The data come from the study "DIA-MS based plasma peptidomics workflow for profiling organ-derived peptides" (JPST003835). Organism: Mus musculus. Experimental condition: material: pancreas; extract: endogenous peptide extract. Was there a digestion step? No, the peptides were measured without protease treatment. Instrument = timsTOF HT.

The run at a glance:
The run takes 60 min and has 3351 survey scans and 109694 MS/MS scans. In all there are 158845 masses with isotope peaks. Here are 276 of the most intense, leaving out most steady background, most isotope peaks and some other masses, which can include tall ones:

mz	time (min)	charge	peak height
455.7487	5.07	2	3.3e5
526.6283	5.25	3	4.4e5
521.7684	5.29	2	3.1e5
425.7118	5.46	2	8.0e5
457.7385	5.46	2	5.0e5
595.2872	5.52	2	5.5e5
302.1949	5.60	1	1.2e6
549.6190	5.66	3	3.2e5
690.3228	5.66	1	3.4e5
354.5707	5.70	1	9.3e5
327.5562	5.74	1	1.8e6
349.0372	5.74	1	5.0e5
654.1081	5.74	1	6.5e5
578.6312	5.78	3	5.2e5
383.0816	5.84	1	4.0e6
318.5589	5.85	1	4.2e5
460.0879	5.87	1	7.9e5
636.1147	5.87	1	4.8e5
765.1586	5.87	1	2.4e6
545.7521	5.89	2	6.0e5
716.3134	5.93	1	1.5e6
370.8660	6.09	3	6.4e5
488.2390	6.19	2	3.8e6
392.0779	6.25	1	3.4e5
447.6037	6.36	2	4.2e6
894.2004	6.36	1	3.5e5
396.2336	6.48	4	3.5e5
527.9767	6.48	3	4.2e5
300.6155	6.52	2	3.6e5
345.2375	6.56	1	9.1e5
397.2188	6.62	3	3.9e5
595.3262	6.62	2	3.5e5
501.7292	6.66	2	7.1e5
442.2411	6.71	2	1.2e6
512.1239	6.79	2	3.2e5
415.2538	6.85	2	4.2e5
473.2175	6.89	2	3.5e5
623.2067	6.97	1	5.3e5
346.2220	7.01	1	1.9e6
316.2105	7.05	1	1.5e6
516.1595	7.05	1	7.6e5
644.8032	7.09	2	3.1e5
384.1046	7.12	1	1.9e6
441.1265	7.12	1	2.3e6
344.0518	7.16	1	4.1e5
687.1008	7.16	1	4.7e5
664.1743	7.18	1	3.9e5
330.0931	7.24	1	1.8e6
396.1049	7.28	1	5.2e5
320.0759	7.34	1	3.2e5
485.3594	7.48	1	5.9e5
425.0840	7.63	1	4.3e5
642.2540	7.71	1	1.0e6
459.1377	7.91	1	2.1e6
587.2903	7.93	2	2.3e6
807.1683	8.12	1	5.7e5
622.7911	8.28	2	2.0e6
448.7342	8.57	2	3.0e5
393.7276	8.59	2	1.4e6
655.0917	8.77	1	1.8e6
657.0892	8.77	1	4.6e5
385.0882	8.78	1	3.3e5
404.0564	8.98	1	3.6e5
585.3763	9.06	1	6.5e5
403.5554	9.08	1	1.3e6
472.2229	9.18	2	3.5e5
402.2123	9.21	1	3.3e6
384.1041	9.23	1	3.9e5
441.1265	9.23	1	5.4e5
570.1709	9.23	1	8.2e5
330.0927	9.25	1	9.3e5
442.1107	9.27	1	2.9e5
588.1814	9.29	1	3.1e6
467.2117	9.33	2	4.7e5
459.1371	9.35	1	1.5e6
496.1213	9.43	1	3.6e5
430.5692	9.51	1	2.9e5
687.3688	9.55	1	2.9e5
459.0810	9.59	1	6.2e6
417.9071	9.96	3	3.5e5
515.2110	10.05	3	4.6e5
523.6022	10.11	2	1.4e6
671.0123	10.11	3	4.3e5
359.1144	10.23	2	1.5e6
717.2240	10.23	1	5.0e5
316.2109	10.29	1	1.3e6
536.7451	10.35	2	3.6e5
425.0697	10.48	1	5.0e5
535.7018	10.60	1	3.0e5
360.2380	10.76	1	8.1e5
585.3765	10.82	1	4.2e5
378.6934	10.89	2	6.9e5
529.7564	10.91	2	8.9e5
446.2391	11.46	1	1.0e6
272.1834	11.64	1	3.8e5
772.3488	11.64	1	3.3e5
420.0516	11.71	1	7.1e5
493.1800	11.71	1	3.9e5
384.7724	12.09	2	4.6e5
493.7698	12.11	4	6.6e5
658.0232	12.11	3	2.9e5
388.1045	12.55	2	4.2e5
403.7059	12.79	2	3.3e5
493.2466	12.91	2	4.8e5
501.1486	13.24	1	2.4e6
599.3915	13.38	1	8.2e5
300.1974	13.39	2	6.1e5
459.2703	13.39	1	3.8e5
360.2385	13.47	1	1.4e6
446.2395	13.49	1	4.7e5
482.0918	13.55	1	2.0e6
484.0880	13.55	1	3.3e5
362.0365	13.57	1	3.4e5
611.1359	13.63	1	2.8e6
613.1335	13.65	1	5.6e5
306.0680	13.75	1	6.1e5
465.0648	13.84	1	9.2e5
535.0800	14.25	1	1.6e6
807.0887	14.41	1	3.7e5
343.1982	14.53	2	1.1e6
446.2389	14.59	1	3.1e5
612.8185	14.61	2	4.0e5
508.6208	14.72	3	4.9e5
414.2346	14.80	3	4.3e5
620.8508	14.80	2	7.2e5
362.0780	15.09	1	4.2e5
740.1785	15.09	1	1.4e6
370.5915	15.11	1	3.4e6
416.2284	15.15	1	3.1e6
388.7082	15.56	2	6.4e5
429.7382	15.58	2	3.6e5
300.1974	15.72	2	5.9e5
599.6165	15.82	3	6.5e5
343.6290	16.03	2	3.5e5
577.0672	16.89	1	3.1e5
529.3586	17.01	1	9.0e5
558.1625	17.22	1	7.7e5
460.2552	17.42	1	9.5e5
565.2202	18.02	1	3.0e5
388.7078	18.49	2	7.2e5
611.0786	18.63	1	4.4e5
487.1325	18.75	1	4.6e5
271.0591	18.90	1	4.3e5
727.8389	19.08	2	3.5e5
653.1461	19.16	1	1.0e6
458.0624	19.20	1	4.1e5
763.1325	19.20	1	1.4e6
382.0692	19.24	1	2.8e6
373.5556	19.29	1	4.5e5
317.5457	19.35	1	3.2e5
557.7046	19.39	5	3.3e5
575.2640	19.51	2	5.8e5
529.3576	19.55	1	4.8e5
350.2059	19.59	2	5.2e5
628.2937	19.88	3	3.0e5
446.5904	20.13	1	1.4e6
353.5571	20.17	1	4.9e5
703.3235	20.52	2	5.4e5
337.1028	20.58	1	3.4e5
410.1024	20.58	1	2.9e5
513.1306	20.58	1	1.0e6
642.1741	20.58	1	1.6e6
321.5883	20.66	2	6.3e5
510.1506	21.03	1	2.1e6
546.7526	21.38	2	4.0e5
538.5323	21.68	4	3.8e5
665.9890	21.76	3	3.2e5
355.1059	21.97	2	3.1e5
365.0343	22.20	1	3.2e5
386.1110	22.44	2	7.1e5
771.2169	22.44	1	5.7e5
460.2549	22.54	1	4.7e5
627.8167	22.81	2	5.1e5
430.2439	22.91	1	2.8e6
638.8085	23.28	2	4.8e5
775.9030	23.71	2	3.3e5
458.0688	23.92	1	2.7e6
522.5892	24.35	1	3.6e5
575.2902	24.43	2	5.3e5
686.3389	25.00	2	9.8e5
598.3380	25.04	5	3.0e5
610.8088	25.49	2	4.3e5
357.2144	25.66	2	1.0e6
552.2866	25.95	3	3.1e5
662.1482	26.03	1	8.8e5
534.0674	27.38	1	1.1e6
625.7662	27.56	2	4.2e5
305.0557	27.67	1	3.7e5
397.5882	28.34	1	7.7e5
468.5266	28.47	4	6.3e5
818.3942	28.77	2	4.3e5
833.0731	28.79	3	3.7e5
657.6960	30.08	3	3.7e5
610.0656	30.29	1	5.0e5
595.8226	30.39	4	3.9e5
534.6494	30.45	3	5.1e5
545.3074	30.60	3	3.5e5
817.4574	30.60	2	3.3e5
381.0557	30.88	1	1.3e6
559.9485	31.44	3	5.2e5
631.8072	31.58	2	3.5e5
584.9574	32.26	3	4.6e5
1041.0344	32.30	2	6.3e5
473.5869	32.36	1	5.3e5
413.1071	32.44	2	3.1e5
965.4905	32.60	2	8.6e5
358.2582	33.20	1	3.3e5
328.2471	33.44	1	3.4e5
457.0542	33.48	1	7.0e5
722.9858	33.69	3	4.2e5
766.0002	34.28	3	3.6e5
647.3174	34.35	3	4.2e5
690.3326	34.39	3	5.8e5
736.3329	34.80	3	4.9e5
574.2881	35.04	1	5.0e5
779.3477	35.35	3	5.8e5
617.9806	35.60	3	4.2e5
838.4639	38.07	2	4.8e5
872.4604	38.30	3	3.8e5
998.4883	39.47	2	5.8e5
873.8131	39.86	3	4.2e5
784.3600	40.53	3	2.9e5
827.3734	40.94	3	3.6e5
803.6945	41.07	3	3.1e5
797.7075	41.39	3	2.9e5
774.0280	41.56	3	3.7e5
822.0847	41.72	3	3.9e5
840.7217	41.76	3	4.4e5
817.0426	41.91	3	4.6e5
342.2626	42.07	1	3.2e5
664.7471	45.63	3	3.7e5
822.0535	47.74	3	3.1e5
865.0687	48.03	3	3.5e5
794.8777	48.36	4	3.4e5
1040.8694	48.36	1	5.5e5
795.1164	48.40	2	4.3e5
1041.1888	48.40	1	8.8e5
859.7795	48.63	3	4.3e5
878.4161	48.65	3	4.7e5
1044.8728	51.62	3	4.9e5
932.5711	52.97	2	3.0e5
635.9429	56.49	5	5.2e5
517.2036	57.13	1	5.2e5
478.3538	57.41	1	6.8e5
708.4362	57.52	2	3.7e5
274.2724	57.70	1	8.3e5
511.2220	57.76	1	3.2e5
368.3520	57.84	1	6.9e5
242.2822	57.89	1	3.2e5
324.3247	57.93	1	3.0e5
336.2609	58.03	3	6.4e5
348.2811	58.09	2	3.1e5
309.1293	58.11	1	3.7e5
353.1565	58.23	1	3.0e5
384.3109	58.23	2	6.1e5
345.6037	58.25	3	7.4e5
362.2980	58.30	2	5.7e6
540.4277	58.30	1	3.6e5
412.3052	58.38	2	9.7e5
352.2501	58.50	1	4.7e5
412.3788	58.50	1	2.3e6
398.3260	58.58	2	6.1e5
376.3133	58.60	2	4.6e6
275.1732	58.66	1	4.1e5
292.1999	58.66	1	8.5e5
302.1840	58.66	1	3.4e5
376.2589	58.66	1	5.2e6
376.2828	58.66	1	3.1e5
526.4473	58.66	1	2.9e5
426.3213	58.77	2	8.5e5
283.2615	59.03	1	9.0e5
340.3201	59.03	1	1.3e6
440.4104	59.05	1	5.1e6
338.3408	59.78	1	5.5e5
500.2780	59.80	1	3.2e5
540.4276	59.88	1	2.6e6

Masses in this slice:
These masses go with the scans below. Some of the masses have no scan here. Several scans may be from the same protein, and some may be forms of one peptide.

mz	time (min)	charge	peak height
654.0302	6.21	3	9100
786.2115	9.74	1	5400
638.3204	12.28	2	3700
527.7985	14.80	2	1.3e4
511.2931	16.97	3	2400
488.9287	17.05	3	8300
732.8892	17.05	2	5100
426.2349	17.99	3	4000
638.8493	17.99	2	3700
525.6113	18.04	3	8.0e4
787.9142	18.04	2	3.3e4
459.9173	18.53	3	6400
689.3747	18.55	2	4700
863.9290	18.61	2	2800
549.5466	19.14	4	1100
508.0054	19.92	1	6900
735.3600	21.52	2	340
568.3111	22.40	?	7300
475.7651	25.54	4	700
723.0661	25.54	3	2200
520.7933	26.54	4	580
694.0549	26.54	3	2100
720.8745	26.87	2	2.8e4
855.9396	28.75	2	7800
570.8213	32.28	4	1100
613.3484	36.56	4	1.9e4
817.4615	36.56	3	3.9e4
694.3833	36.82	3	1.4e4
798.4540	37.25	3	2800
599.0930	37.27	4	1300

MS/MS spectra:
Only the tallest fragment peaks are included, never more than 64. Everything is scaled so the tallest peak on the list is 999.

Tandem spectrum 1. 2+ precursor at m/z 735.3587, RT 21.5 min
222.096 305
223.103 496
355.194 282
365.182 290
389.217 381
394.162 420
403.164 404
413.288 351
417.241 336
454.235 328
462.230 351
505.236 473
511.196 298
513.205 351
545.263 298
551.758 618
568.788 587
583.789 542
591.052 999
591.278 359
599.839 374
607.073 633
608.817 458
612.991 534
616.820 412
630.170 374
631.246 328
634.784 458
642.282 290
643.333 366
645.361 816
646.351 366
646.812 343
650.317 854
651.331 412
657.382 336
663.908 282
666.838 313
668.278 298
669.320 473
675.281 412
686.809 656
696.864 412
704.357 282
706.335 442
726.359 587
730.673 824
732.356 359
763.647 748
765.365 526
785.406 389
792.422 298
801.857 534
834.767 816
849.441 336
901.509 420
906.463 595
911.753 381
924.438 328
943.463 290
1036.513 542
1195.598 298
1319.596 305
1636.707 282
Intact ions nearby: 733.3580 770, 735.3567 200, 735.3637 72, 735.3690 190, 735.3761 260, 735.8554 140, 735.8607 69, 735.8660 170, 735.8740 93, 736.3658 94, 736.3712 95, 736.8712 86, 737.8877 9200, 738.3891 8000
Best hit: AVYTEGGFVEGVNK [90%]
Protein: Bile salt-activated lipase (Cel, Q64285)
Annotated peaks:
* 417.241 = y_4
* 645.361 = y_6 +VE
* 792.422 = y_7 +F
* 849.441 = y_8 +G
* 906.463 = y_9 +G
* 568.788 = y_11 2+ +TE
* 650.317 = y_12 2+ +Y
* 924.438 = b_9
* 726.359 = precursor-H2O 2+

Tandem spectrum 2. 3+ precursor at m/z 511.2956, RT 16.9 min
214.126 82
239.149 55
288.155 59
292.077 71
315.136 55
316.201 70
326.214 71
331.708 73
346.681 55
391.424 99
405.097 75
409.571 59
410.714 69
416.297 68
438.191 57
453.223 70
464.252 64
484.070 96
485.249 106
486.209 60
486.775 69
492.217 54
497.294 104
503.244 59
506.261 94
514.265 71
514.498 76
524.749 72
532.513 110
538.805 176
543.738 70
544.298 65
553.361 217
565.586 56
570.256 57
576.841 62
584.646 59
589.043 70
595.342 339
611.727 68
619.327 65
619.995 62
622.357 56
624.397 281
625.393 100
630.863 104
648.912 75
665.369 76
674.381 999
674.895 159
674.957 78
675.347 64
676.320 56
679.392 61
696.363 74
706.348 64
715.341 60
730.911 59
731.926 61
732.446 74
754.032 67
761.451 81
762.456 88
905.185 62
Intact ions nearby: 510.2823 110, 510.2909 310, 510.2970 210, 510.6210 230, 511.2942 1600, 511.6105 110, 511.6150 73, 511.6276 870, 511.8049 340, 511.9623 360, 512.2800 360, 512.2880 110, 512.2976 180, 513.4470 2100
Best hit: ALSALSDLHAHKLR [99%]
Protein: Hemoglobin subunit alpha (Hba, P01942) (or a close relative)
Annotated peaks:
* 416.297 = y_3 +KLR
* 553.361 = y_4 +H
* 624.397 = y_5 +A
* 761.451 = y_6 +H
* 538.805 = y_9 2+ +SDL
* 595.342 = y_10 2+ +L
* 630.863 = y_11 2+ +A
* 674.381 = y_12 2+ +S
* 730.911 = y_13 2+ +L
* 679.392 = b_13 2+
* 486.775 = y_8-NH3 2+
* 622.357 = y_11-NH3 2+
* 665.369 = y_12-H2O 2+

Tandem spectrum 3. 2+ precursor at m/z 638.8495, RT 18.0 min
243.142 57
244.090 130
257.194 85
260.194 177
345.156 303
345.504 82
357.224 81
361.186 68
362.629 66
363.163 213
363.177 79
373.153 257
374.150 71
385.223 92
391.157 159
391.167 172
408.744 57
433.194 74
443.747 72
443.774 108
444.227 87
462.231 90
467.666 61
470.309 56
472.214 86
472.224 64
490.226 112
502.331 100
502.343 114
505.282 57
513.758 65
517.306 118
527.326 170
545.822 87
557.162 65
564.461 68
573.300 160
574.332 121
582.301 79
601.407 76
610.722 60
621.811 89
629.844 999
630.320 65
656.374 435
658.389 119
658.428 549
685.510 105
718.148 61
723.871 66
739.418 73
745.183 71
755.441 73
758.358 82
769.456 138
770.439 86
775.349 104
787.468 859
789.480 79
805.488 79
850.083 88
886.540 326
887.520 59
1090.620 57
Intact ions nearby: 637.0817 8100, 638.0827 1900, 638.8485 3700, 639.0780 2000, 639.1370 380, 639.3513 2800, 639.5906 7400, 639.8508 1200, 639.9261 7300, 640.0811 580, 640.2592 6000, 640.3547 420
Best hit: EGGFVEGVNKKL [99%]
Protein: Bile salt-activated lipase (Cel, Q64285)
Annotated peaks:
* 260.194 = y_2 +KL
* 502.331 = y_4 +NK
* 601.407 = y_5 +V
* 658.428 = y_6 +G
* 787.468 = y_7 +E
* 886.540 = y_8 +V
* 443.774 = y_8 2+
* 517.306 = y_9 2+ +F
* 1090.620 = y_10 +G
* 545.822 = y_10 2+
* 574.332 = y_11 2+ +G
* 244.090 = b_3 +EGG
* 391.157 = b_4 +F
* 490.226 = b_5 +V
* 775.349 = b_8 +EGV
* 573.300 = b_11 2+ +NKK
* 769.456 = y_7-H2O
* 770.439 = y_7-NH3
* 373.153 = b_4-H2O
* 472.224 = b_5-H2O
* 462.231 = a_5
* 629.844 = precursor-H2O 2+
* 361.186 = int. GGFV
* 470.309 = int. VNKK

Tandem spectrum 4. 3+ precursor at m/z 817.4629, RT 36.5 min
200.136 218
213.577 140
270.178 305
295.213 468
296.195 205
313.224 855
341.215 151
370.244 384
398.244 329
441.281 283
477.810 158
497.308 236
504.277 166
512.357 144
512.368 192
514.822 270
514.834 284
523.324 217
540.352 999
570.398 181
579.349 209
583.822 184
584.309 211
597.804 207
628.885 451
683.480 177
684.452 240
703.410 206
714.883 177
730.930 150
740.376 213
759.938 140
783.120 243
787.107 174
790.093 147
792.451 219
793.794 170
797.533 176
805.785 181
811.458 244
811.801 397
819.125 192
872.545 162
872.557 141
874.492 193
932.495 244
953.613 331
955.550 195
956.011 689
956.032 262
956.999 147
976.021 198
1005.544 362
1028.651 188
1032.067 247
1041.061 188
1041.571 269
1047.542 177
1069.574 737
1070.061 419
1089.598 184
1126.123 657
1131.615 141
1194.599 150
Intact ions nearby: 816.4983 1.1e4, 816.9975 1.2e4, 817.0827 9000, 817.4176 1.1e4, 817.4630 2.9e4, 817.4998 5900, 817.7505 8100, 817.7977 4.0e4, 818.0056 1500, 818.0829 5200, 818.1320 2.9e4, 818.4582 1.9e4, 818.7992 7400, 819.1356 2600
Best hit: AKLGAVYTEGGFVEGVNKKLSLLG [99%]
Protein: Bile salt-activated lipase (Cel, Q64285)
Annotated peaks:
* 872.557 = y_8
* 1028.651 = y_10 +GV
* 514.822 = y_10 2+
* 579.349 = y_11 2+ +E
* 628.885 = y_12 2+ +V
* 730.930 = y_14 2+ +GF
* 874.492 = y_17 2+ +TEG
* 956.011 = y_18 2+ +Y
* 1005.544 = y_19 2+ +V
* 1041.061 = y_20 2+ +A
* 1069.574 = y_21 2+ +G
* 1126.123 = y_22 2+ +L
* 200.136 = b_2 +AK
* 313.224 = b_3 +L
* 370.244 = b_4 +G
* 441.281 = b_5 +A
* 540.352 = b_6 +V
* 703.410 = b_7 +Y
* 1047.542 = b_11
* 1194.599 = b_12 +F
* 597.804 = b_12 2+
* 740.376 = b_15 2+ +VEG
* 1131.615 = b_22 2+
* 953.613 = y_9-H2O
* 477.810 = y_9-NH3 2+
* 1032.067 = y_20-H2O 2+
* 295.213 = b_3-H2O
* 296.195 = b_3-NH3
* 523.324 = b_6-NH3
* 512.357 = a_6
* 811.458 = precursor-H2O 3+
* 341.215 = int. LGAV
* 1041.571 = y_20 2+ iso1

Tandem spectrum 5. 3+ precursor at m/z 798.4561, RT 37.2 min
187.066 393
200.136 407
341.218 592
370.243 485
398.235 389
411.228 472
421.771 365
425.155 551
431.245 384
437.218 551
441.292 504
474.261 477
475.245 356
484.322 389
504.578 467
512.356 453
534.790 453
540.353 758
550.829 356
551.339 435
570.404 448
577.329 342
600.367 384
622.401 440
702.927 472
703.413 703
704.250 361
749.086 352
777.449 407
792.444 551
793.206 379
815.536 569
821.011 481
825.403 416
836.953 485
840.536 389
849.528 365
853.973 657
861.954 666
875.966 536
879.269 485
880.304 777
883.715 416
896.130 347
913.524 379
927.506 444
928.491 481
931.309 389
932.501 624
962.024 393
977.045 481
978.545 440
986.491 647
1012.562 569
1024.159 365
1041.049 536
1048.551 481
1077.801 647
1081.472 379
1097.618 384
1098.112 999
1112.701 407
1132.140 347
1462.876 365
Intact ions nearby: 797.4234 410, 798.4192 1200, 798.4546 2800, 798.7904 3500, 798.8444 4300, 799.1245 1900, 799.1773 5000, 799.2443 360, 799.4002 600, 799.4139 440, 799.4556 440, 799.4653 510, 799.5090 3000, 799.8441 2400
Against scan 4, this peptide measures about 57.02 Da lighter. The peaks in common include scan 4's b_2, b_4, b_6 and b_7. Moved by the same mass, divided by the ion's charge: that scan's y_8 to 815.536 (y_7 here), y_11 2+ to 550.829 (y_10 2+ here), y_12 2+ to 600.367 (y_11 2+ here), y_18 2+ to 927.506 (y_17 2+ here), y_19 2+ to 977.045 (y_18 2+ here).
Best hit: AKLGAVYTEGGFVEGVNKKLSLL [90%]
Protein: Bile salt-activated lipase (Cel, Q64285)
Annotated peaks:
* 815.536 = y_7
* 550.829 = y_10 2+ +EGV
* 600.367 = y_11 2+ +V
* 927.506 = y_17 2+
* 977.045 = y_18 2+ +V
* 1012.562 = y_19 2+ +A
* 1041.049 = y_20 2+ +G
* 1097.618 = y_21 2+ +L
* 200.136 = b_2 +AK
* 370.243 = b_4 +LG
* 540.353 = b_6 +AV
* 703.413 = b_7 +Y
* 836.953 = y_16-H2O 2+
* 512.356 = a_6
* 792.444 = precursor-H2O 3+
* 341.218 = int. LGAV
* 484.322 = int. NKKL

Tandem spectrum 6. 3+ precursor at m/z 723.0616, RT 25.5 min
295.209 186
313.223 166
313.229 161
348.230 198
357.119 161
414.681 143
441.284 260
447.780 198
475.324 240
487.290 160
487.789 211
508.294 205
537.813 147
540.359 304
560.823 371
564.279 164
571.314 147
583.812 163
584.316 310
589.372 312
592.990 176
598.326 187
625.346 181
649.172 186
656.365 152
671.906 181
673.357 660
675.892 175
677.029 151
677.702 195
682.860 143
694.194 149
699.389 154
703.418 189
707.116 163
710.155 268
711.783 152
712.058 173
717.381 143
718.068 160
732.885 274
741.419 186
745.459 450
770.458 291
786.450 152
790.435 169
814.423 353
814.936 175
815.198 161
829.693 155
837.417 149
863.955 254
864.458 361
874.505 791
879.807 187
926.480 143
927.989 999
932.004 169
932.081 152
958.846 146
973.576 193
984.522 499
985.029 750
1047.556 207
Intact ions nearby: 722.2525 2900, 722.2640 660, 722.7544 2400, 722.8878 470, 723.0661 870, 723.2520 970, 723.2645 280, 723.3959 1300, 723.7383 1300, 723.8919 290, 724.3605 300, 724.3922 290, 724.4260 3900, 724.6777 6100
Against scan 5, the neutral mass is about 226.18 Da lighter. Shared peaks include that scan's b_6 and b_7. Moved by the same mass, divided by the ion's charge: scan 5's y_17 2+ to 814.423 (y_15 2+ here), y_18 2+ to 863.955 (y_16 2+ here), y_21 2+ to 984.522 (y_19 2+ here).
Best hit: AKLGAVYTEGGFVEGVNKKLS [99%]
Protein: Bile salt-activated lipase (Cel, Q64285)
Annotated peaks:
* 475.324 = y_4
* 589.372 = y_5 +N
* 745.459 = y_7 +GV
* 874.505 = y_8 +E
* 973.576 = y_9 +V
* 487.290 = y_9 2+
* 560.823 = y_10 2+ +F
* 732.885 = y_14 2+
* 814.423 = y_15 2+ +Y
* 863.955 = y_16 2+ +V
* 927.989 = y_18 2+ +GA
* 984.522 = y_19 2+ +L
* 699.389 = y_20 3+ +K
* 313.223 = b_3 +AKL
* 441.284 = b_5 +GA
* 540.359 = b_6 +V
* 703.418 = b_7 +Y
* 1047.556 = b_11
* 673.357 = y_13-H2O 2+
* 295.209 = b_3-H2O
* 786.450 = b_8-H2O
* 717.381 = precursor-NH3 3+
* 864.458 = y_16 2+ iso1
* 985.029 = y_19 2+ iso1

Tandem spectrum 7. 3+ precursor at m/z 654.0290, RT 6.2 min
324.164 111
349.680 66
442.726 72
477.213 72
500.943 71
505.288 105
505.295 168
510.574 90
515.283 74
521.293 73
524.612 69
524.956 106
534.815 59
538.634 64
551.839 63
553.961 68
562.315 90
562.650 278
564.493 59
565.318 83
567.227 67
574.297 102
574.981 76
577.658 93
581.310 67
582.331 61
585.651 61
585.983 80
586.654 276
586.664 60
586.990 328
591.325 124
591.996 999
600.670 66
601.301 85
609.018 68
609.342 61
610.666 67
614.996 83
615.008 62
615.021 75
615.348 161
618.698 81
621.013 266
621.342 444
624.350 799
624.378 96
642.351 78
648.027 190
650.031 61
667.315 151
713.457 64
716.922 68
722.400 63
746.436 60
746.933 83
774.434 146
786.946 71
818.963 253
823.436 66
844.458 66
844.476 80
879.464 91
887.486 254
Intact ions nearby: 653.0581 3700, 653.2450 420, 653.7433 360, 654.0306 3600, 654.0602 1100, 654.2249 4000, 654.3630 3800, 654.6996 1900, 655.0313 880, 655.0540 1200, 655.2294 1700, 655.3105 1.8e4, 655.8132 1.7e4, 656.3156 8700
Best hit: VSHGSAQVKGHGKKVADALA [90%]
Protein: Hemoglobin subunit alpha (Hba, P01942) (or a close relative)
Annotated peaks:
* 505.295 = y_10 2+
* 746.933 = y_15 2+
* 818.963 = y_17 2+ +GS
* 887.486 = y_18 2+ +H
* 591.996 = y_18 3+
* 324.164 = b_3 +VSH
* 667.315 = b_7
* 879.464 = b_18 2+
* 648.027 = precursor-H2O 3+

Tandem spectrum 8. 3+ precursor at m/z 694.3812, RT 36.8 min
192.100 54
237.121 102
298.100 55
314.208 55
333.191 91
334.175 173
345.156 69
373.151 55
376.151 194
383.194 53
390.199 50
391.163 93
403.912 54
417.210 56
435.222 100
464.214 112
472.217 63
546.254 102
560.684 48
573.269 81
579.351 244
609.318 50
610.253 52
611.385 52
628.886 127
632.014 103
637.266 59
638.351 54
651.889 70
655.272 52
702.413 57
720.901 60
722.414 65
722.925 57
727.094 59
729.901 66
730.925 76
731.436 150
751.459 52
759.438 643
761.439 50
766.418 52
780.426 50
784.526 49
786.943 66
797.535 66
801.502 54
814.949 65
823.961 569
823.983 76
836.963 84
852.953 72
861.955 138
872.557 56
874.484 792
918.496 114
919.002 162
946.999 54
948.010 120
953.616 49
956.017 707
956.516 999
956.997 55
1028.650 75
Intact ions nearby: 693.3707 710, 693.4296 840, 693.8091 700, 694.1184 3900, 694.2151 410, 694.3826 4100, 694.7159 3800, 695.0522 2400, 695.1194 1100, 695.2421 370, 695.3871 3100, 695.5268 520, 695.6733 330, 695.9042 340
Against scan 4, the neutral mass is about 369.25 Da lighter. The peaks in common include that scan's y_8, y_10, y_11 2+, y_12 2+, y_14 2+, y_17 2+ and y_18 2+. Moved by the same mass, divided by the ion's charge: that scan's b_7 to 334.175 (b_3 here), b_22 2+ to 946.999 (b_18 2+ here).
Best hit: AVYTEGGFVEGVNKKLSLLG [99%]
Protein: Bile salt-activated lipase (Cel, Q64285)
Annotated peaks:
* 872.557 = y_8
* 1028.650 = y_10 +GV
* 579.351 = y_11 2+ +E
* 628.886 = y_12 2+ +V
* 702.413 = y_13 2+ +F
* 730.925 = y_14 2+ +G
* 759.438 = y_15 2+ +G
* 823.961 = y_16 2+ +E
* 874.484 = y_17 2+ +T
* 956.017 = y_18 2+ +Y
* 334.175 = b_3 +AVY
* 435.222 = b_4 +T
* 946.999 = b_18 2+
* 953.616 = y_9-H2O
* 722.414 = y_14-NH3 2+
* 814.949 = y_16-H2O 2+
* 417.210 = b_4-H2O
* 546.254 = b_5-H2O
* 314.208 = int. LSL
* 391.163 = int. EGGF
* 956.516 = y_18 2+ iso1

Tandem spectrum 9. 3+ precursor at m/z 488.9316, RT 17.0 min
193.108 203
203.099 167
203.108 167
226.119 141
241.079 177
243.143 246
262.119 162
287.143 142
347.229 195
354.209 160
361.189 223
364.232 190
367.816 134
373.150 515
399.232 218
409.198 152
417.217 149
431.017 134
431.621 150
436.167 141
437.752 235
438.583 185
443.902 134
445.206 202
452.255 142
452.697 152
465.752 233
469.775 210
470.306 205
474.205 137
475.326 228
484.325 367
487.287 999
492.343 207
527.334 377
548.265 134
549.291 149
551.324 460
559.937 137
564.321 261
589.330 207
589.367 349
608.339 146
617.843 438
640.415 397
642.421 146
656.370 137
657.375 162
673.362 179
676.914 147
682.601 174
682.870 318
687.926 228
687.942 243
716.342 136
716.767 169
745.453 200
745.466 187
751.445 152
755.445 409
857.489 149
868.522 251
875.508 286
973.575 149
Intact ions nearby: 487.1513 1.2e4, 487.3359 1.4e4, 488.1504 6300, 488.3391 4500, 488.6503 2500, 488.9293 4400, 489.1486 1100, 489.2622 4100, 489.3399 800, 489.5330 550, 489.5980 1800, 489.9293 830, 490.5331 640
Relative to scan 6, this peptide measures about 702.39 Da lighter. The peaks in common include that scan's y_4, y_5, y_7, y_9 and y_9 2+.
Best hit: TEGGFVEGVNKKLS [99%]
Protein: Bile salt-activated lipase (Cel, Q64285)
Annotated peaks:
* 347.229 = y_3 +KLS
* 475.326 = y_4 +K
* 589.367 = y_5 +N
* 745.453 = y_7 +GV
* 437.752 = y_8 2+ +E
* 973.575 = y_9 +V
* 487.287 = y_9 2+
* 589.330 = y_11 2+ +GF
* 617.843 = y_12 2+ +G
* 364.232 = y_7-H2O 2+
* 857.489 = y_8-NH3
* 673.362 = y_13-H2O 2+
* 474.205 = b_5-H2O
* 203.099 = a_2
* 262.119 = int. GGF
* 361.189 = int. GGFV
* 399.232 = int. GVNK
* 470.306 = int. VNKK
* 484.325 = int. NKKL

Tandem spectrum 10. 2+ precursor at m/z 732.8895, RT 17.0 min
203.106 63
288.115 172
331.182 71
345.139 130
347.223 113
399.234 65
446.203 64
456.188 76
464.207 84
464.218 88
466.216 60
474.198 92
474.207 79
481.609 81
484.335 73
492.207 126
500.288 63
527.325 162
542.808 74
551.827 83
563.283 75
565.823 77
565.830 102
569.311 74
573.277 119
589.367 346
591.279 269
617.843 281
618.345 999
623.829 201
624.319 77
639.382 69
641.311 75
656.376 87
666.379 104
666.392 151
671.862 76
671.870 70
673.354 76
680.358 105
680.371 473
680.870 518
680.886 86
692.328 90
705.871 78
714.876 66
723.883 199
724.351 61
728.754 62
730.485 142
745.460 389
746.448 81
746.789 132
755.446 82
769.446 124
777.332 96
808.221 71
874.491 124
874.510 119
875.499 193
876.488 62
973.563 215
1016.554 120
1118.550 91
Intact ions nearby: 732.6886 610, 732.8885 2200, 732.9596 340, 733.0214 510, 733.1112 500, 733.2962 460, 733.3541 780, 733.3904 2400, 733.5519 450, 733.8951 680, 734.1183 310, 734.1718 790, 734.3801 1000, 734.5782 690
Same neutral mass as scan 9, in a different charge state and at about the same time. The peaks in common include that scan's y_3, y_5, y_7, y_9 and y_12 2+.
Best hit: TEGGFVEGVNKKLS [99%]
Protein: Bile salt-activated lipase (Cel, Q64285)
Annotated peaks:
* 347.223 = y_3 +KLS
* 589.367 = y_5 +NK
* 745.460 = y_7 +GV
* 874.491 = y_8 +E
* 973.563 = y_9 +V
* 617.843 = y_12 2+ +GGF
* 288.115 = b_3 +TEG
* 345.139 = b_4 +G
* 492.207 = b_5 +F
* 591.279 = b_6 +V
* 777.332 = b_8 +EG
* 1118.550 = b_11 +VNK
* 623.829 = b_12 2+ +K
* 680.371 = b_13 2+ +L
* 551.827 = y_10-H2O 2+
* 673.354 = y_13-H2O 2+
* 474.198 = b_5-H2O
* 573.277 = b_6-H2O
* 671.862 = b_13-NH3 2+
* 203.106 = a_2
* 563.283 = a_6
* 723.883 = precursor-H2O 2+
* 399.234 = int. GVNK
* 680.870 = b_13 2+ iso1

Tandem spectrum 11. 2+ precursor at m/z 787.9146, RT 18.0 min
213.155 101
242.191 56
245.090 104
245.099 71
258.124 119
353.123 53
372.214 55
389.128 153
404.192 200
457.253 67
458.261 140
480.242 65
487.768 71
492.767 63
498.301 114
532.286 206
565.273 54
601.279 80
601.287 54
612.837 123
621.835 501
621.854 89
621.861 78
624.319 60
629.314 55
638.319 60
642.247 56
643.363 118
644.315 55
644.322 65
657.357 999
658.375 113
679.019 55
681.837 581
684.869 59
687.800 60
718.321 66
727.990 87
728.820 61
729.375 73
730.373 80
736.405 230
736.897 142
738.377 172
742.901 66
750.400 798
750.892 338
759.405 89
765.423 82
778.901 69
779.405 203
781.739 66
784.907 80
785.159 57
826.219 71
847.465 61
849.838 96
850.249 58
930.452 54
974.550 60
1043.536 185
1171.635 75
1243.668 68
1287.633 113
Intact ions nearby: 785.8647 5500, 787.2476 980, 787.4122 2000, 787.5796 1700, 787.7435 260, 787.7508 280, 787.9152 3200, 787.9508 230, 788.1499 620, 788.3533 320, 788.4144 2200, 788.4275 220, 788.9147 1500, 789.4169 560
Best hit: VLSGEDKSNIKAAWG [99%]
Protein: Hemoglobin subunit alpha (Hba, P01942) (or a close relative)
Annotated peaks:
* 404.192 = y_4
* 532.286 = y_5 +K
* 759.405 = y_7 +NI
* 974.550 = y_9 +KS
* 487.768 = y_9 2+
* 638.319 = y_12 2+ +GED
* 681.837 = y_13 2+ +S
* 738.377 = y_14 2+ +L
* 601.279 = b_6
* 729.375 = b_7 +K
* 930.452 = b_9 +SN
* 1043.536 = b_10 +I
* 1171.635 = b_11 +K
* 621.835 = b_12 2+ +A
* 657.357 = b_13 2+ +A
* 750.400 = b_14 2+ +W
* 601.287 = y_11-NH3 2+
* 629.314 = y_12-H2O 2+
* 612.837 = b_12-H2O 2+
* 778.901 = precursor-H2O 2+
* 779.405 = precursor-NH3 2+
* 258.124 = int. AW
* 389.128 = int. SGED
* 457.253 = int. KAAW

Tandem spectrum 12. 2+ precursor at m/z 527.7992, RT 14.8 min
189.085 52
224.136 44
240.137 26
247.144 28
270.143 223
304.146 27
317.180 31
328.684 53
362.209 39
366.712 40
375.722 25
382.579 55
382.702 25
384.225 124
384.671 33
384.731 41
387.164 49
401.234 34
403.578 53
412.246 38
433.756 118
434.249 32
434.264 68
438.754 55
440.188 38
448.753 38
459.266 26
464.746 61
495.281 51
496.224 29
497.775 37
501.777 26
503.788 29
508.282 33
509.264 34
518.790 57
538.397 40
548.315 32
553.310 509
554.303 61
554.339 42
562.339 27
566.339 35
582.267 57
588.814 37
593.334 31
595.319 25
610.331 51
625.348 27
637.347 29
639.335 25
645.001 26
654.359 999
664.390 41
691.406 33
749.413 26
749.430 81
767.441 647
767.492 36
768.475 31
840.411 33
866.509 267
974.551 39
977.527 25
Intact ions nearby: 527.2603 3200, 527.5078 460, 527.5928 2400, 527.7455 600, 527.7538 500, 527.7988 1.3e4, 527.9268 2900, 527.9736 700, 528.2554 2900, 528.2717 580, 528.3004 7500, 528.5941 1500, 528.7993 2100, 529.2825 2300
Best hit: STVLTSKYR [99%]
Protein: Hemoglobin subunit alpha (Hba, P01942) (or a close relative)
Annotated peaks:
* 553.310 = y_4
* 654.359 = y_5 +T
* 767.441 = y_6 +L
* 384.225 = y_6 2+
* 866.509 = y_7 +V
* 433.756 = y_7 2+
* 189.085 = b_2 +ST
* 401.234 = b_4 +VL
* 749.430 = y_6-H2O
* 270.143 = b_3-H2O
* 518.790 = precursor-H2O 2+
* 317.180 = int. TSK

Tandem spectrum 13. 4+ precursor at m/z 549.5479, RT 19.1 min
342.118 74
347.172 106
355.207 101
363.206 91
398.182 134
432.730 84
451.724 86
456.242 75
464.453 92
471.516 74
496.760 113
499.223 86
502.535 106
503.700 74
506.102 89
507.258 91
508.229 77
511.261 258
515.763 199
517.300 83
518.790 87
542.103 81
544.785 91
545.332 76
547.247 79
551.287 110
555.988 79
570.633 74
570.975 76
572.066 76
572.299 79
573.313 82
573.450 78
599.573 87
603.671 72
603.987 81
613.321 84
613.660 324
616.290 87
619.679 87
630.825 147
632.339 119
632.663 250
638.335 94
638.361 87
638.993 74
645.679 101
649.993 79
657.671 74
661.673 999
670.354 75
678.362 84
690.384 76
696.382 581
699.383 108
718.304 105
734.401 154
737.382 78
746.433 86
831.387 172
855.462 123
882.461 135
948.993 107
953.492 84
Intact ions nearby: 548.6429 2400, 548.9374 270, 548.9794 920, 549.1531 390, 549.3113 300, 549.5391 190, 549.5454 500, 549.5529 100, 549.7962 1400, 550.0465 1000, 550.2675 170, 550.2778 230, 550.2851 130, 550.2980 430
Best hit: VLSGEDKSNIKAAWGKIGGHGA [90%]
Protein: Hemoglobin subunit alpha (Hba, P01942) (or a close relative)
Annotated peaks:
* 398.182 = y_5
* 511.261 = y_6 +I
* 696.382 = y_8 +GK
* 882.461 = y_9 +W
* 953.492 = y_10 +A
* 690.384 = y_14 2+
* 855.462 = y_17 2+ +DKS
* 570.633 = y_17 3+
* 613.660 = y_18 3+ +E
* 632.663 = y_19 3+ +G
* 661.673 = y_20 3+ +S
* 613.321 = b_12-NH3 2+

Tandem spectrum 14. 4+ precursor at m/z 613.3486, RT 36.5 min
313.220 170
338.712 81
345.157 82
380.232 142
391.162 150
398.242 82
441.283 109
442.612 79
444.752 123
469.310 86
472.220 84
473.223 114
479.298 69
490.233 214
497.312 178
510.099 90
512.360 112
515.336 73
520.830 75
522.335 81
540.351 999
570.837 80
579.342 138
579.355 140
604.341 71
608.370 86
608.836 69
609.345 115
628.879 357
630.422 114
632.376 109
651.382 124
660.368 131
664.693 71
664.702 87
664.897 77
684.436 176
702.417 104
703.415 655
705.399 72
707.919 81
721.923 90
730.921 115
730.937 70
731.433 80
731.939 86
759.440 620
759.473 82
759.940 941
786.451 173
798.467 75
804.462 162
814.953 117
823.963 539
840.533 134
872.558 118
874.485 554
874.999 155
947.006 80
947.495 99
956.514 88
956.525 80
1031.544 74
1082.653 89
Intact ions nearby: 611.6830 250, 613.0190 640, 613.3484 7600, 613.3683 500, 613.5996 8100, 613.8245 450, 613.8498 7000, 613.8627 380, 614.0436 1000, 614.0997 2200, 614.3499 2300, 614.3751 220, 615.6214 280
The same neutral mass as scan 4, at another charge and at about the same time. Recurring here: that scan's b_3, b_5, b_6, b_7, y_8, y_12 2+, y_14 2+ and y_17 2+.
Best hit: AKLGAVYTEGGFVEGVNKKLSLLG [99%]
Protein: Bile salt-activated lipase (Cel, Q64285)
Annotated peaks:
* 630.422 = y_6
* 872.558 = y_8 +NK
* 628.879 = y_12 2+
* 702.417 = y_13 2+ +F
* 730.921 = y_14 2+ +G
* 759.440 = y_15 2+ +G
* 823.963 = y_16 2+ +E
* 874.485 = y_17 2+ +T
* 313.220 = b_3 +AKL
* 441.283 = b_5 +GA
* 540.351 = b_6 +V
* 703.415 = b_7 +Y
* 804.462 = b_8 +T
* 570.837 = y_11-NH3 2+
* 721.923 = y_14-H2O 2+
* 814.953 = y_16-H2O 2+
* 947.006 = y_18-H2O 2+
* 947.495 = y_18-NH3 2+
* 786.451 = b_8-H2O
* 512.360 = a_6
* 391.162 = int. EGGF
* 759.940 = y_15 2+ iso1

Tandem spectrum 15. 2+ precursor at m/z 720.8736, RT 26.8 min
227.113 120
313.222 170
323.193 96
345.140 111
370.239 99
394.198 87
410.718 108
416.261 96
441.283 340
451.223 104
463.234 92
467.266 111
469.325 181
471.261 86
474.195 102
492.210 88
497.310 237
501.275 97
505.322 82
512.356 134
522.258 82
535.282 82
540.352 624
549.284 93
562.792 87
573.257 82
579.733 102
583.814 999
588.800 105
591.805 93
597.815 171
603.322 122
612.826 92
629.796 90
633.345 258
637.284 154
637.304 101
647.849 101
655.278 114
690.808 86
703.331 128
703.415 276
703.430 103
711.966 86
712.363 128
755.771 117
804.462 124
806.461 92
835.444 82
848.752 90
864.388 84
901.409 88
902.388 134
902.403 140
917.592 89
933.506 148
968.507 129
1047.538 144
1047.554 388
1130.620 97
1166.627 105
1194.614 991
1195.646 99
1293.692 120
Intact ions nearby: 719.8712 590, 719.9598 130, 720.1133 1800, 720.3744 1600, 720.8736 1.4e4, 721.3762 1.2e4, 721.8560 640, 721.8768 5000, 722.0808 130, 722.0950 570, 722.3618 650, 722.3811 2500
Compared with scan 6, this peptide measures about 726.43 Da lighter. Recurring here: that scan's b_3, b_5, b_6, b_7 and b_11.
Best hit: AKLGAVYTEGGFVE [99%]
Protein: Bile salt-activated lipase (Cel, Q64285)
Annotated peaks:
* 394.198 = y_3 +FVE
* 451.223 = y_4 +G
* 637.284 = y_6 +EG
* 901.409 = y_8 +YT
* 313.222 = b_3 +AKL
* 370.239 = b_4 +G
* 441.283 = b_5 +A
* 540.352 = b_6 +V
* 703.415 = b_7 +Y
* 804.462 = b_8 +T
* 933.506 = b_9 +E
* 1047.554 = b_11 +GG
* 1194.614 = b_12 +F
* 597.815 = b_12 2+
* 1293.692 = b_13 +V
* 588.800 = b_12-H2O 2+
* 512.356 = a_6
* 1166.627 = a_12
* 712.363 = precursor-NH3 2+
* 345.140 = int. TEGG

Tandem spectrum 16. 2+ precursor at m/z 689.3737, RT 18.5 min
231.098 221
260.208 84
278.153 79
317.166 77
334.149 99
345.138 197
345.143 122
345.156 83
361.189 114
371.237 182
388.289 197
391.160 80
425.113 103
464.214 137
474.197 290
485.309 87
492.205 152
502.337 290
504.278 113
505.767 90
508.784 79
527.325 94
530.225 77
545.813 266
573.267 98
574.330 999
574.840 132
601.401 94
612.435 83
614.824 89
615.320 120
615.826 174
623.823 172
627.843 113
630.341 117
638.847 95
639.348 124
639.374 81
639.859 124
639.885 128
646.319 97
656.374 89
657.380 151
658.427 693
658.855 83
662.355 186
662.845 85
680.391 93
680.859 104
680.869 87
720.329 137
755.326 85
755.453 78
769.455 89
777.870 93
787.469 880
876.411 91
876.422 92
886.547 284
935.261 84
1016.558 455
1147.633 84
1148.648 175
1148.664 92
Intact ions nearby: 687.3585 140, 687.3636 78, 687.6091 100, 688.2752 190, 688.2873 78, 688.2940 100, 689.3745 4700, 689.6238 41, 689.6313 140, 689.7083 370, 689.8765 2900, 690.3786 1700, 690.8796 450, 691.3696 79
Compared with scan 10, this peptide measures about 87.03 Da lighter. Shared peaks include scan 10's b_4, b_5 and b_12 2+. Shifted by that mass, divided by the ion's charge: scan 10's y_5 to 502.337 (y_4 here), y_7 to 658.427 (y_6 here), y_8 to 787.469 (y_7 here), y_9 to 886.547 (y_8 here), y_12 2+ to 574.330 (y_11 2+ here).
Best hit: TEGGFVEGVNKKL [99%]
Protein: Bile salt-activated lipase (Cel, Q64285)
Annotated peaks:
* 388.289 = y_3 +KKL
* 502.337 = y_4 +N
* 601.401 = y_5 +V
* 658.427 = y_6 +G
* 787.469 = y_7 +E
* 886.547 = y_8 +V
* 545.813 = y_10 2+ +GF
* 1147.633 = y_11 +G
* 574.330 = y_11 2+
* 638.847 = y_12 2+ +E
* 231.098 = b_2 +TE
* 345.143 = b_4 +GG
* 492.205 = b_5 +F
* 720.329 = b_7 +VE
* 876.411 = b_9 +GV
* 623.823 = b_12 2+ +NKK
* 485.309 = y_4-NH3
* 769.455 = y_7-H2O
* 1016.558 = y_9-NH3
* 508.784 = y_9-NH3 2+
* 630.341 = y_12-NH3 2+
* 474.197 = b_5-H2O
* 573.267 = b_6-H2O
* 614.824 = b_12-H2O 2+
* 615.320 = b_12-NH3 2+
* 464.214 = a_5
* 680.859 = precursor-NH3 2+
* 361.189 = int. GGFV
* 391.160 = int. EGGF
* 615.826 = b_12-NH3 2+ iso1
* 639.348 = y_12 2+ iso1

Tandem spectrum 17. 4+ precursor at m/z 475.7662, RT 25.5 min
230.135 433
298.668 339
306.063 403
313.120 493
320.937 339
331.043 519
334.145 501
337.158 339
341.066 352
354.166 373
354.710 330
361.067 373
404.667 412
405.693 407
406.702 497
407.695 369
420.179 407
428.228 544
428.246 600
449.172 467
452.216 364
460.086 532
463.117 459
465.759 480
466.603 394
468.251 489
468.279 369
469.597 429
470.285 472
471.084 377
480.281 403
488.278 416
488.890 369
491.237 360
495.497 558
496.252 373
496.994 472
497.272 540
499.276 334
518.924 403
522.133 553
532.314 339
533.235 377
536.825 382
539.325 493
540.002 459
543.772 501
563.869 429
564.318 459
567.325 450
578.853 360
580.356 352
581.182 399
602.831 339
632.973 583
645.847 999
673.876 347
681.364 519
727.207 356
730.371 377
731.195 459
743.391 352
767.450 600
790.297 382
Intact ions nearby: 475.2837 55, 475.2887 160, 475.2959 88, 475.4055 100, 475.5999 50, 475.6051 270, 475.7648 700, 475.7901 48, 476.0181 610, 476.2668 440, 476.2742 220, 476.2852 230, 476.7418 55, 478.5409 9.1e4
Best hit: PGALSALSDLHAHKLRVD [60%]
Protein: Hemoglobin subunit alpha (Hba, P01942) (or a close relative), if the peptide is right
Annotated peaks:
* 767.450 = y_6
* 488.278 = y_8 2+ +HA
* 645.847 = y_11 2+ +SDL
* 497.272 = b_6

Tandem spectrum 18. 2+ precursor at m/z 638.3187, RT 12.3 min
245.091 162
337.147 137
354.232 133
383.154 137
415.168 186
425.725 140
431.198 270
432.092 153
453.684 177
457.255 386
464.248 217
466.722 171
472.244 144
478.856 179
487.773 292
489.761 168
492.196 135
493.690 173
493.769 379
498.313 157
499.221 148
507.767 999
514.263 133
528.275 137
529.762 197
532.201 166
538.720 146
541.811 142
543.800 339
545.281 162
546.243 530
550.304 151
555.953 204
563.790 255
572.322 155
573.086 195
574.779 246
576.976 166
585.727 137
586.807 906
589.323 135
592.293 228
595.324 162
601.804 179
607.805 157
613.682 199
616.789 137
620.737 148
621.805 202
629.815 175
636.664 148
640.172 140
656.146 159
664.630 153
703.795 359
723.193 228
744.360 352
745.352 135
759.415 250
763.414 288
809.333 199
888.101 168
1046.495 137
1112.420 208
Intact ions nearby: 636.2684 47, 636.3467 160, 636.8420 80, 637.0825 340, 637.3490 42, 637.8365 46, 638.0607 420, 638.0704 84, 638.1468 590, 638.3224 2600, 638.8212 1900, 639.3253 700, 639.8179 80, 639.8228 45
Against scan 11, the neutral mass is about 299.19 Da lighter. Recurring here: scan 11's y_7 and y_9 2+. Moved by the same mass, divided by the ion's charge: that scan's b_10 to 744.360 (b_7 here), b_12 2+ to 472.244 (b_9 2+ here), b_13 2+ to 507.767 (b_10 2+ here).
Best hit: GEDKSNIKAAWG [99%]
Protein: Hemoglobin subunit alpha (Hba, P01942) (or a close relative)
Annotated peaks:
* 759.415 = y_7
* 487.773 = y_9 2+ +KS
* 545.281 = y_10 2+ +D
* 744.360 = b_7
* 472.244 = b_9 2+ +KA
* 507.767 = b_10 2+ +A
* 499.221 = b_5-H2O
* 592.293 = b_11-NH3 2+
* 629.815 = precursor-NH3 2+

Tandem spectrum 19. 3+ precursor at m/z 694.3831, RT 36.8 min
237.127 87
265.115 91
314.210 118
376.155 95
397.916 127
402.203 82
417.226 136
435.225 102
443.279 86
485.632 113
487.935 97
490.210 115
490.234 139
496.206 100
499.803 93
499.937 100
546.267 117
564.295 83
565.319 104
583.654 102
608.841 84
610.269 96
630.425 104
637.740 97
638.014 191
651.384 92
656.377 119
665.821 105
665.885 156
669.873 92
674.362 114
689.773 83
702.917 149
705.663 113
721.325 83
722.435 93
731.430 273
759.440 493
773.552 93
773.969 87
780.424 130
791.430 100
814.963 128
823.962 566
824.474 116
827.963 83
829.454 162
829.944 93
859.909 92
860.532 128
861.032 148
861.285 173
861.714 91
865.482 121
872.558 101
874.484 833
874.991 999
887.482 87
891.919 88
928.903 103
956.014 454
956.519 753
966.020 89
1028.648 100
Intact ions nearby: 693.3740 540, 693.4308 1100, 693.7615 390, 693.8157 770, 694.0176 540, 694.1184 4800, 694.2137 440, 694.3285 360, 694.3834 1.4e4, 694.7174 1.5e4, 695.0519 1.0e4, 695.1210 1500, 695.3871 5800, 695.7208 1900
The same precursor as scan 8 and at about the same time. The peaks in common include scan 8's b_4, y_8, y_10, y_15 2+, y_16 2+, y_17 2+ and y_18 2+.
Best hit: AVYTEGGFVEGVNKKLSLLG [90%]
Protein: Bile salt-activated lipase (Cel, Q64285)
Annotated peaks:
* 630.425 = y_6
* 872.558 = y_8 +NK
* 1028.648 = y_10 +GV
* 759.440 = y_15 2+
* 823.962 = y_16 2+ +E
* 874.484 = y_17 2+ +T
* 956.014 = y_18 2+ +Y
* 435.225 = b_4
* 814.963 = y_16-H2O 2+
* 865.482 = y_17-H2O 2+
* 314.210 = int. LSL
* 874.991 = y_17 2+ iso1
* 956.519 = y_18 2+ iso1

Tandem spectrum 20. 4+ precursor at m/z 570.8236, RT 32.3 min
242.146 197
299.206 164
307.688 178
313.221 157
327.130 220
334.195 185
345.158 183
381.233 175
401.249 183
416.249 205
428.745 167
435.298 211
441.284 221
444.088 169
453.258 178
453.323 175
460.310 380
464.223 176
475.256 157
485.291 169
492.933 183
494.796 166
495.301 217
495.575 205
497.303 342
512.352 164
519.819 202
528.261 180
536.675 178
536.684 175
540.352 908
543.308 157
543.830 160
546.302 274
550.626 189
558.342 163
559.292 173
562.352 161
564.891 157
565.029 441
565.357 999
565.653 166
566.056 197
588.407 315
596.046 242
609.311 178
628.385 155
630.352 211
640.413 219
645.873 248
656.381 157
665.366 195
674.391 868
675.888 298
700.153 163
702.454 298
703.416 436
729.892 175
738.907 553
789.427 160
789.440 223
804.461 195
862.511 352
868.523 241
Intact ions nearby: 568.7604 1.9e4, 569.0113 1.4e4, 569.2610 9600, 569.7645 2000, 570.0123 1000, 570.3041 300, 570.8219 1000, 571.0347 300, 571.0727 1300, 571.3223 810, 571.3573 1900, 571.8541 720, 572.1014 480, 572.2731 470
Against scan 5, this peptide measures about 113.08 Da lighter. The peaks in common include that scan's b_6 and b_7. Moved by the same mass, divided by the ion's charge: that scan's y_7 to 702.454 (y_6 here), y_11 2+ to 543.830 (y_10 2+ here).
Best hit: AKLGAVYTEGGFVEGVNKKLSL [99%]
Protein: Bile salt-activated lipase (Cel, Q64285)
Annotated peaks:
* 460.310 = y_4
* 588.407 = y_5 +K
* 702.454 = y_6 +N
* 543.830 = y_10 2+
* 645.873 = y_12 2+ +GF
* 674.391 = y_13 2+ +G
* 738.907 = y_14 2+ +E
* 492.933 = y_14 3+
* 789.427 = y_15 2+ +T
* 313.221 = b_3 +AKL
* 441.284 = b_5 +GA
* 540.352 = b_6 +V
* 703.416 = b_7 +Y
* 804.461 = b_8 +T
* 485.291 = y_9-H2O 2+
* 729.892 = y_14-H2O 2+
* 512.352 = a_6
* 299.206 = int. KLG

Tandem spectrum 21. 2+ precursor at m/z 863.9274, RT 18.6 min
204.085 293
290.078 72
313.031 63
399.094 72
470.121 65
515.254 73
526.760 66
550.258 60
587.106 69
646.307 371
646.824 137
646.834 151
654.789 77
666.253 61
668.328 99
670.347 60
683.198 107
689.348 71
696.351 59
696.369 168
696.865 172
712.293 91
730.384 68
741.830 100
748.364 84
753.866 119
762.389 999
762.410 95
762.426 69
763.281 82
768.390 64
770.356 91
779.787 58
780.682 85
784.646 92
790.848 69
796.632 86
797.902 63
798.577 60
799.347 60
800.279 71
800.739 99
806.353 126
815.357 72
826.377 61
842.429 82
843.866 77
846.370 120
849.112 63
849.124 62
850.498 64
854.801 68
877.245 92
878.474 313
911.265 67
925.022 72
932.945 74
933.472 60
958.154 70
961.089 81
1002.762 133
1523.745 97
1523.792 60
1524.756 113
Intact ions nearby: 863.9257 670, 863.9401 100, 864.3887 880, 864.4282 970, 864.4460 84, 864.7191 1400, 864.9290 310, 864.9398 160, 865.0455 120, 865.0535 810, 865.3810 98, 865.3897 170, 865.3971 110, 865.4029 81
Best hit: GERGRTGPAGAAGARGNDG [35%]
Annotated peaks:
* 770.356 = y_9-H2O
* 1523.745 = y_17-NH3
* 762.389 = y_17-NH3 2+
* 696.351 = b_7-H2O
* 1524.756 = y_17-NH3 iso1

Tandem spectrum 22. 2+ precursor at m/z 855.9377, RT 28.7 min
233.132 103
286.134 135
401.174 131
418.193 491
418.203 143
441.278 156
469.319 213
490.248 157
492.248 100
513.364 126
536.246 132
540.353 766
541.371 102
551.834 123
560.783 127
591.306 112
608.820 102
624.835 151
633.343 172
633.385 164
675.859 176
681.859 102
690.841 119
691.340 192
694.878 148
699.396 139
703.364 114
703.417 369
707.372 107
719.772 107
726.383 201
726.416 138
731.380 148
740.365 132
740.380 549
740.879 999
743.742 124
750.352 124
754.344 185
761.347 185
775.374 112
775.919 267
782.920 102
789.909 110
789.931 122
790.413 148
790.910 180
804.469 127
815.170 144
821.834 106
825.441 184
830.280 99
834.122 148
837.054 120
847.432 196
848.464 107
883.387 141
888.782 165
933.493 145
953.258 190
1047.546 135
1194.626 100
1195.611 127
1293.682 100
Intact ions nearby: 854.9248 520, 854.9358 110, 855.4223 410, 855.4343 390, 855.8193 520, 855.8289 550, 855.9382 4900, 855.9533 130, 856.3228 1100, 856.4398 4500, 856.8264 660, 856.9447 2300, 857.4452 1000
Compared with scan 15, this peptide measures about 270.13 Da heavier. Recurring here: that scan's b_5, b_6, b_7, b_8, b_9, b_11, b_12 and b_13.
Best hit: AKLGAVYTEGGFVEGVN [99%]
Protein: Bile salt-activated lipase (Cel, Q64285)
Annotated peaks:
* 418.193 = y_4
* 441.278 = b_5
* 540.353 = b_6 +V
* 703.417 = b_7 +Y
* 804.469 = b_8 +T
* 933.493 = b_9 +E
* 1047.546 = b_11 +GG
* 1194.626 = b_12 +F
* 1293.682 = b_13 +V
* 740.380 = b_15 2+ +EG
* 789.909 = b_16 2+ +V
* 401.174 = y_4-NH3
* 761.347 = y_8-NH3
* 703.364 = b_14-NH3 2+
* 731.380 = b_15-H2O 2+
* 847.432 = precursor-NH3 2+
* 790.413 = b_16 2+ iso1
* 790.910 = b_16 2+ iso2

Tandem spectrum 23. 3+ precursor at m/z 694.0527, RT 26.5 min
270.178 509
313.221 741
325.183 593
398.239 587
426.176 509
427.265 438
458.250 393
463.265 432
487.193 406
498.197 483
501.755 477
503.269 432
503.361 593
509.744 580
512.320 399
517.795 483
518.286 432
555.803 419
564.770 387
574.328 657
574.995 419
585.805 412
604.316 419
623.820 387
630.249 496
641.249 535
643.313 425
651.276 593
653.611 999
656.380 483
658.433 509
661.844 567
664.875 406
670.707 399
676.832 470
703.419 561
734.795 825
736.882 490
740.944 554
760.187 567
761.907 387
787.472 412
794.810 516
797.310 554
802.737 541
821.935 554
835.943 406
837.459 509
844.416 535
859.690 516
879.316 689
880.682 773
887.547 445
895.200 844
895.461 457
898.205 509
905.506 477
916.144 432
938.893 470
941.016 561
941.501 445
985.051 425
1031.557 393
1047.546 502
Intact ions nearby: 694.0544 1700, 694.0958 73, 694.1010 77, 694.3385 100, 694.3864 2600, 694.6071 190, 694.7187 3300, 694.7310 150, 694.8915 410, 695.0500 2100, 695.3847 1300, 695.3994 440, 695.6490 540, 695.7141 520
Relative to scan 6, the neutral mass is about 87.03 Da lighter. The peaks in common include scan 6's b_3, b_7 and b_11. Shifted by that mass, divided by the ion's charge: scan 6's y_7 to 658.433 (y_6 here), y_8 to 787.472 (y_7 here), y_19 2+ to 941.016 (y_18 2+ here).
Best hit: AKLGAVYTEGGFVEGVNKKL [90%]
Protein: Bile salt-activated lipase (Cel, Q64285)
Annotated peaks:
* 658.433 = y_6
* 787.472 = y_7 +E
* 574.328 = y_11 2+
* 941.016 = y_18 2+
* 313.221 = b_3 +AKL
* 703.419 = b_7
* 1047.546 = b_11
* 761.907 = y_14-H2O 2+
* 458.250 = b_9-H2O 2+

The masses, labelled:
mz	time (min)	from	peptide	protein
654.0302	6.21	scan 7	VSHGSAQVKGHGKKVADALA	Hba (or a close relative)
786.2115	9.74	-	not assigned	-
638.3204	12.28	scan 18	GEDKSNIKAAWG	Hba (or a close relative)
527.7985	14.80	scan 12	STVLTSKYR	Hba (or a close relative)
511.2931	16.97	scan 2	ALSALSDLHAHKLR	Hba (or a close relative)
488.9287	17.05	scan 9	TEGGFVEGVNKKLS	Cel
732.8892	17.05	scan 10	TEGGFVEGVNKKLS	Cel
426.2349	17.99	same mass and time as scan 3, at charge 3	EGGFVEGVNKKL	Cel
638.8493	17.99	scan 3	EGGFVEGVNKKL	Cel
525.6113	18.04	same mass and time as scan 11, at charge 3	VLSGEDKSNIKAAWG	Hba (or a close relative)
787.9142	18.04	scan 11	VLSGEDKSNIKAAWG	Hba (or a close relative)
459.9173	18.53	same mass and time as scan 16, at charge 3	TEGGFVEGVNKKL	Cel
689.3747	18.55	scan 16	TEGGFVEGVNKKL	Cel
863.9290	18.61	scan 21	GERGRTGPAGAAGARGNDG (only a guess)	-
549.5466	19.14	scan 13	VLSGEDKSNIKAAWGKIGGHGA	Hba (or a close relative)
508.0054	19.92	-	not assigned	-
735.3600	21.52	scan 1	AVYTEGGFVEGVNK	Cel
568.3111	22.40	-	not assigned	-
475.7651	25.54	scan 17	PGALSALSDLHAHKLRVD (uncertain)	Hba (or a close relative), if the peptide is right
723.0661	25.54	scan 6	AKLGAVYTEGGFVEGVNKKLS	Cel
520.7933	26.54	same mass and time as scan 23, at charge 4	AKLGAVYTEGGFVEGVNKKL	Cel
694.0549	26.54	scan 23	AKLGAVYTEGGFVEGVNKKL	Cel
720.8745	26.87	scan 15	AKLGAVYTEGGFVE	Cel
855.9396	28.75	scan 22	AKLGAVYTEGGFVEGVN	Cel
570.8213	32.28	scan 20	AKLGAVYTEGGFVEGVNKKLSL	Cel
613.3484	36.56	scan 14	AKLGAVYTEGGFVEGVNKKLSLLG	Cel
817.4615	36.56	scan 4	AKLGAVYTEGGFVEGVNKKLSLLG	Cel
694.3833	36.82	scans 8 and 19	AVYTEGGFVEGVNKKLSLLG	Cel
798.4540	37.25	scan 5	AKLGAVYTEGGFVEGVNKKLSLL	Cel
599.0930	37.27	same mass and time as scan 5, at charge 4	AKLGAVYTEGGFVEGVNKKLSLL	Cel

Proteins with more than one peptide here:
- Scans 1, 3, 4, 5, 6, 8, 9, 10, 14, 15, 16, 19, 20, 22 and 23: 12 peptides of Bile salt-activated lipase (Cel, Q64285). These scans cover residues 21-44 of its 599 residues.
- Scans 2, 7, 11, 12, 13 and 18: 6 peptides of Hemoglobin subunit alpha (Hba, P01942). These scans cover residues 2-23, 49-68, 80-93 and 134-142 of its 142 residues. Scan 17 may belong here too.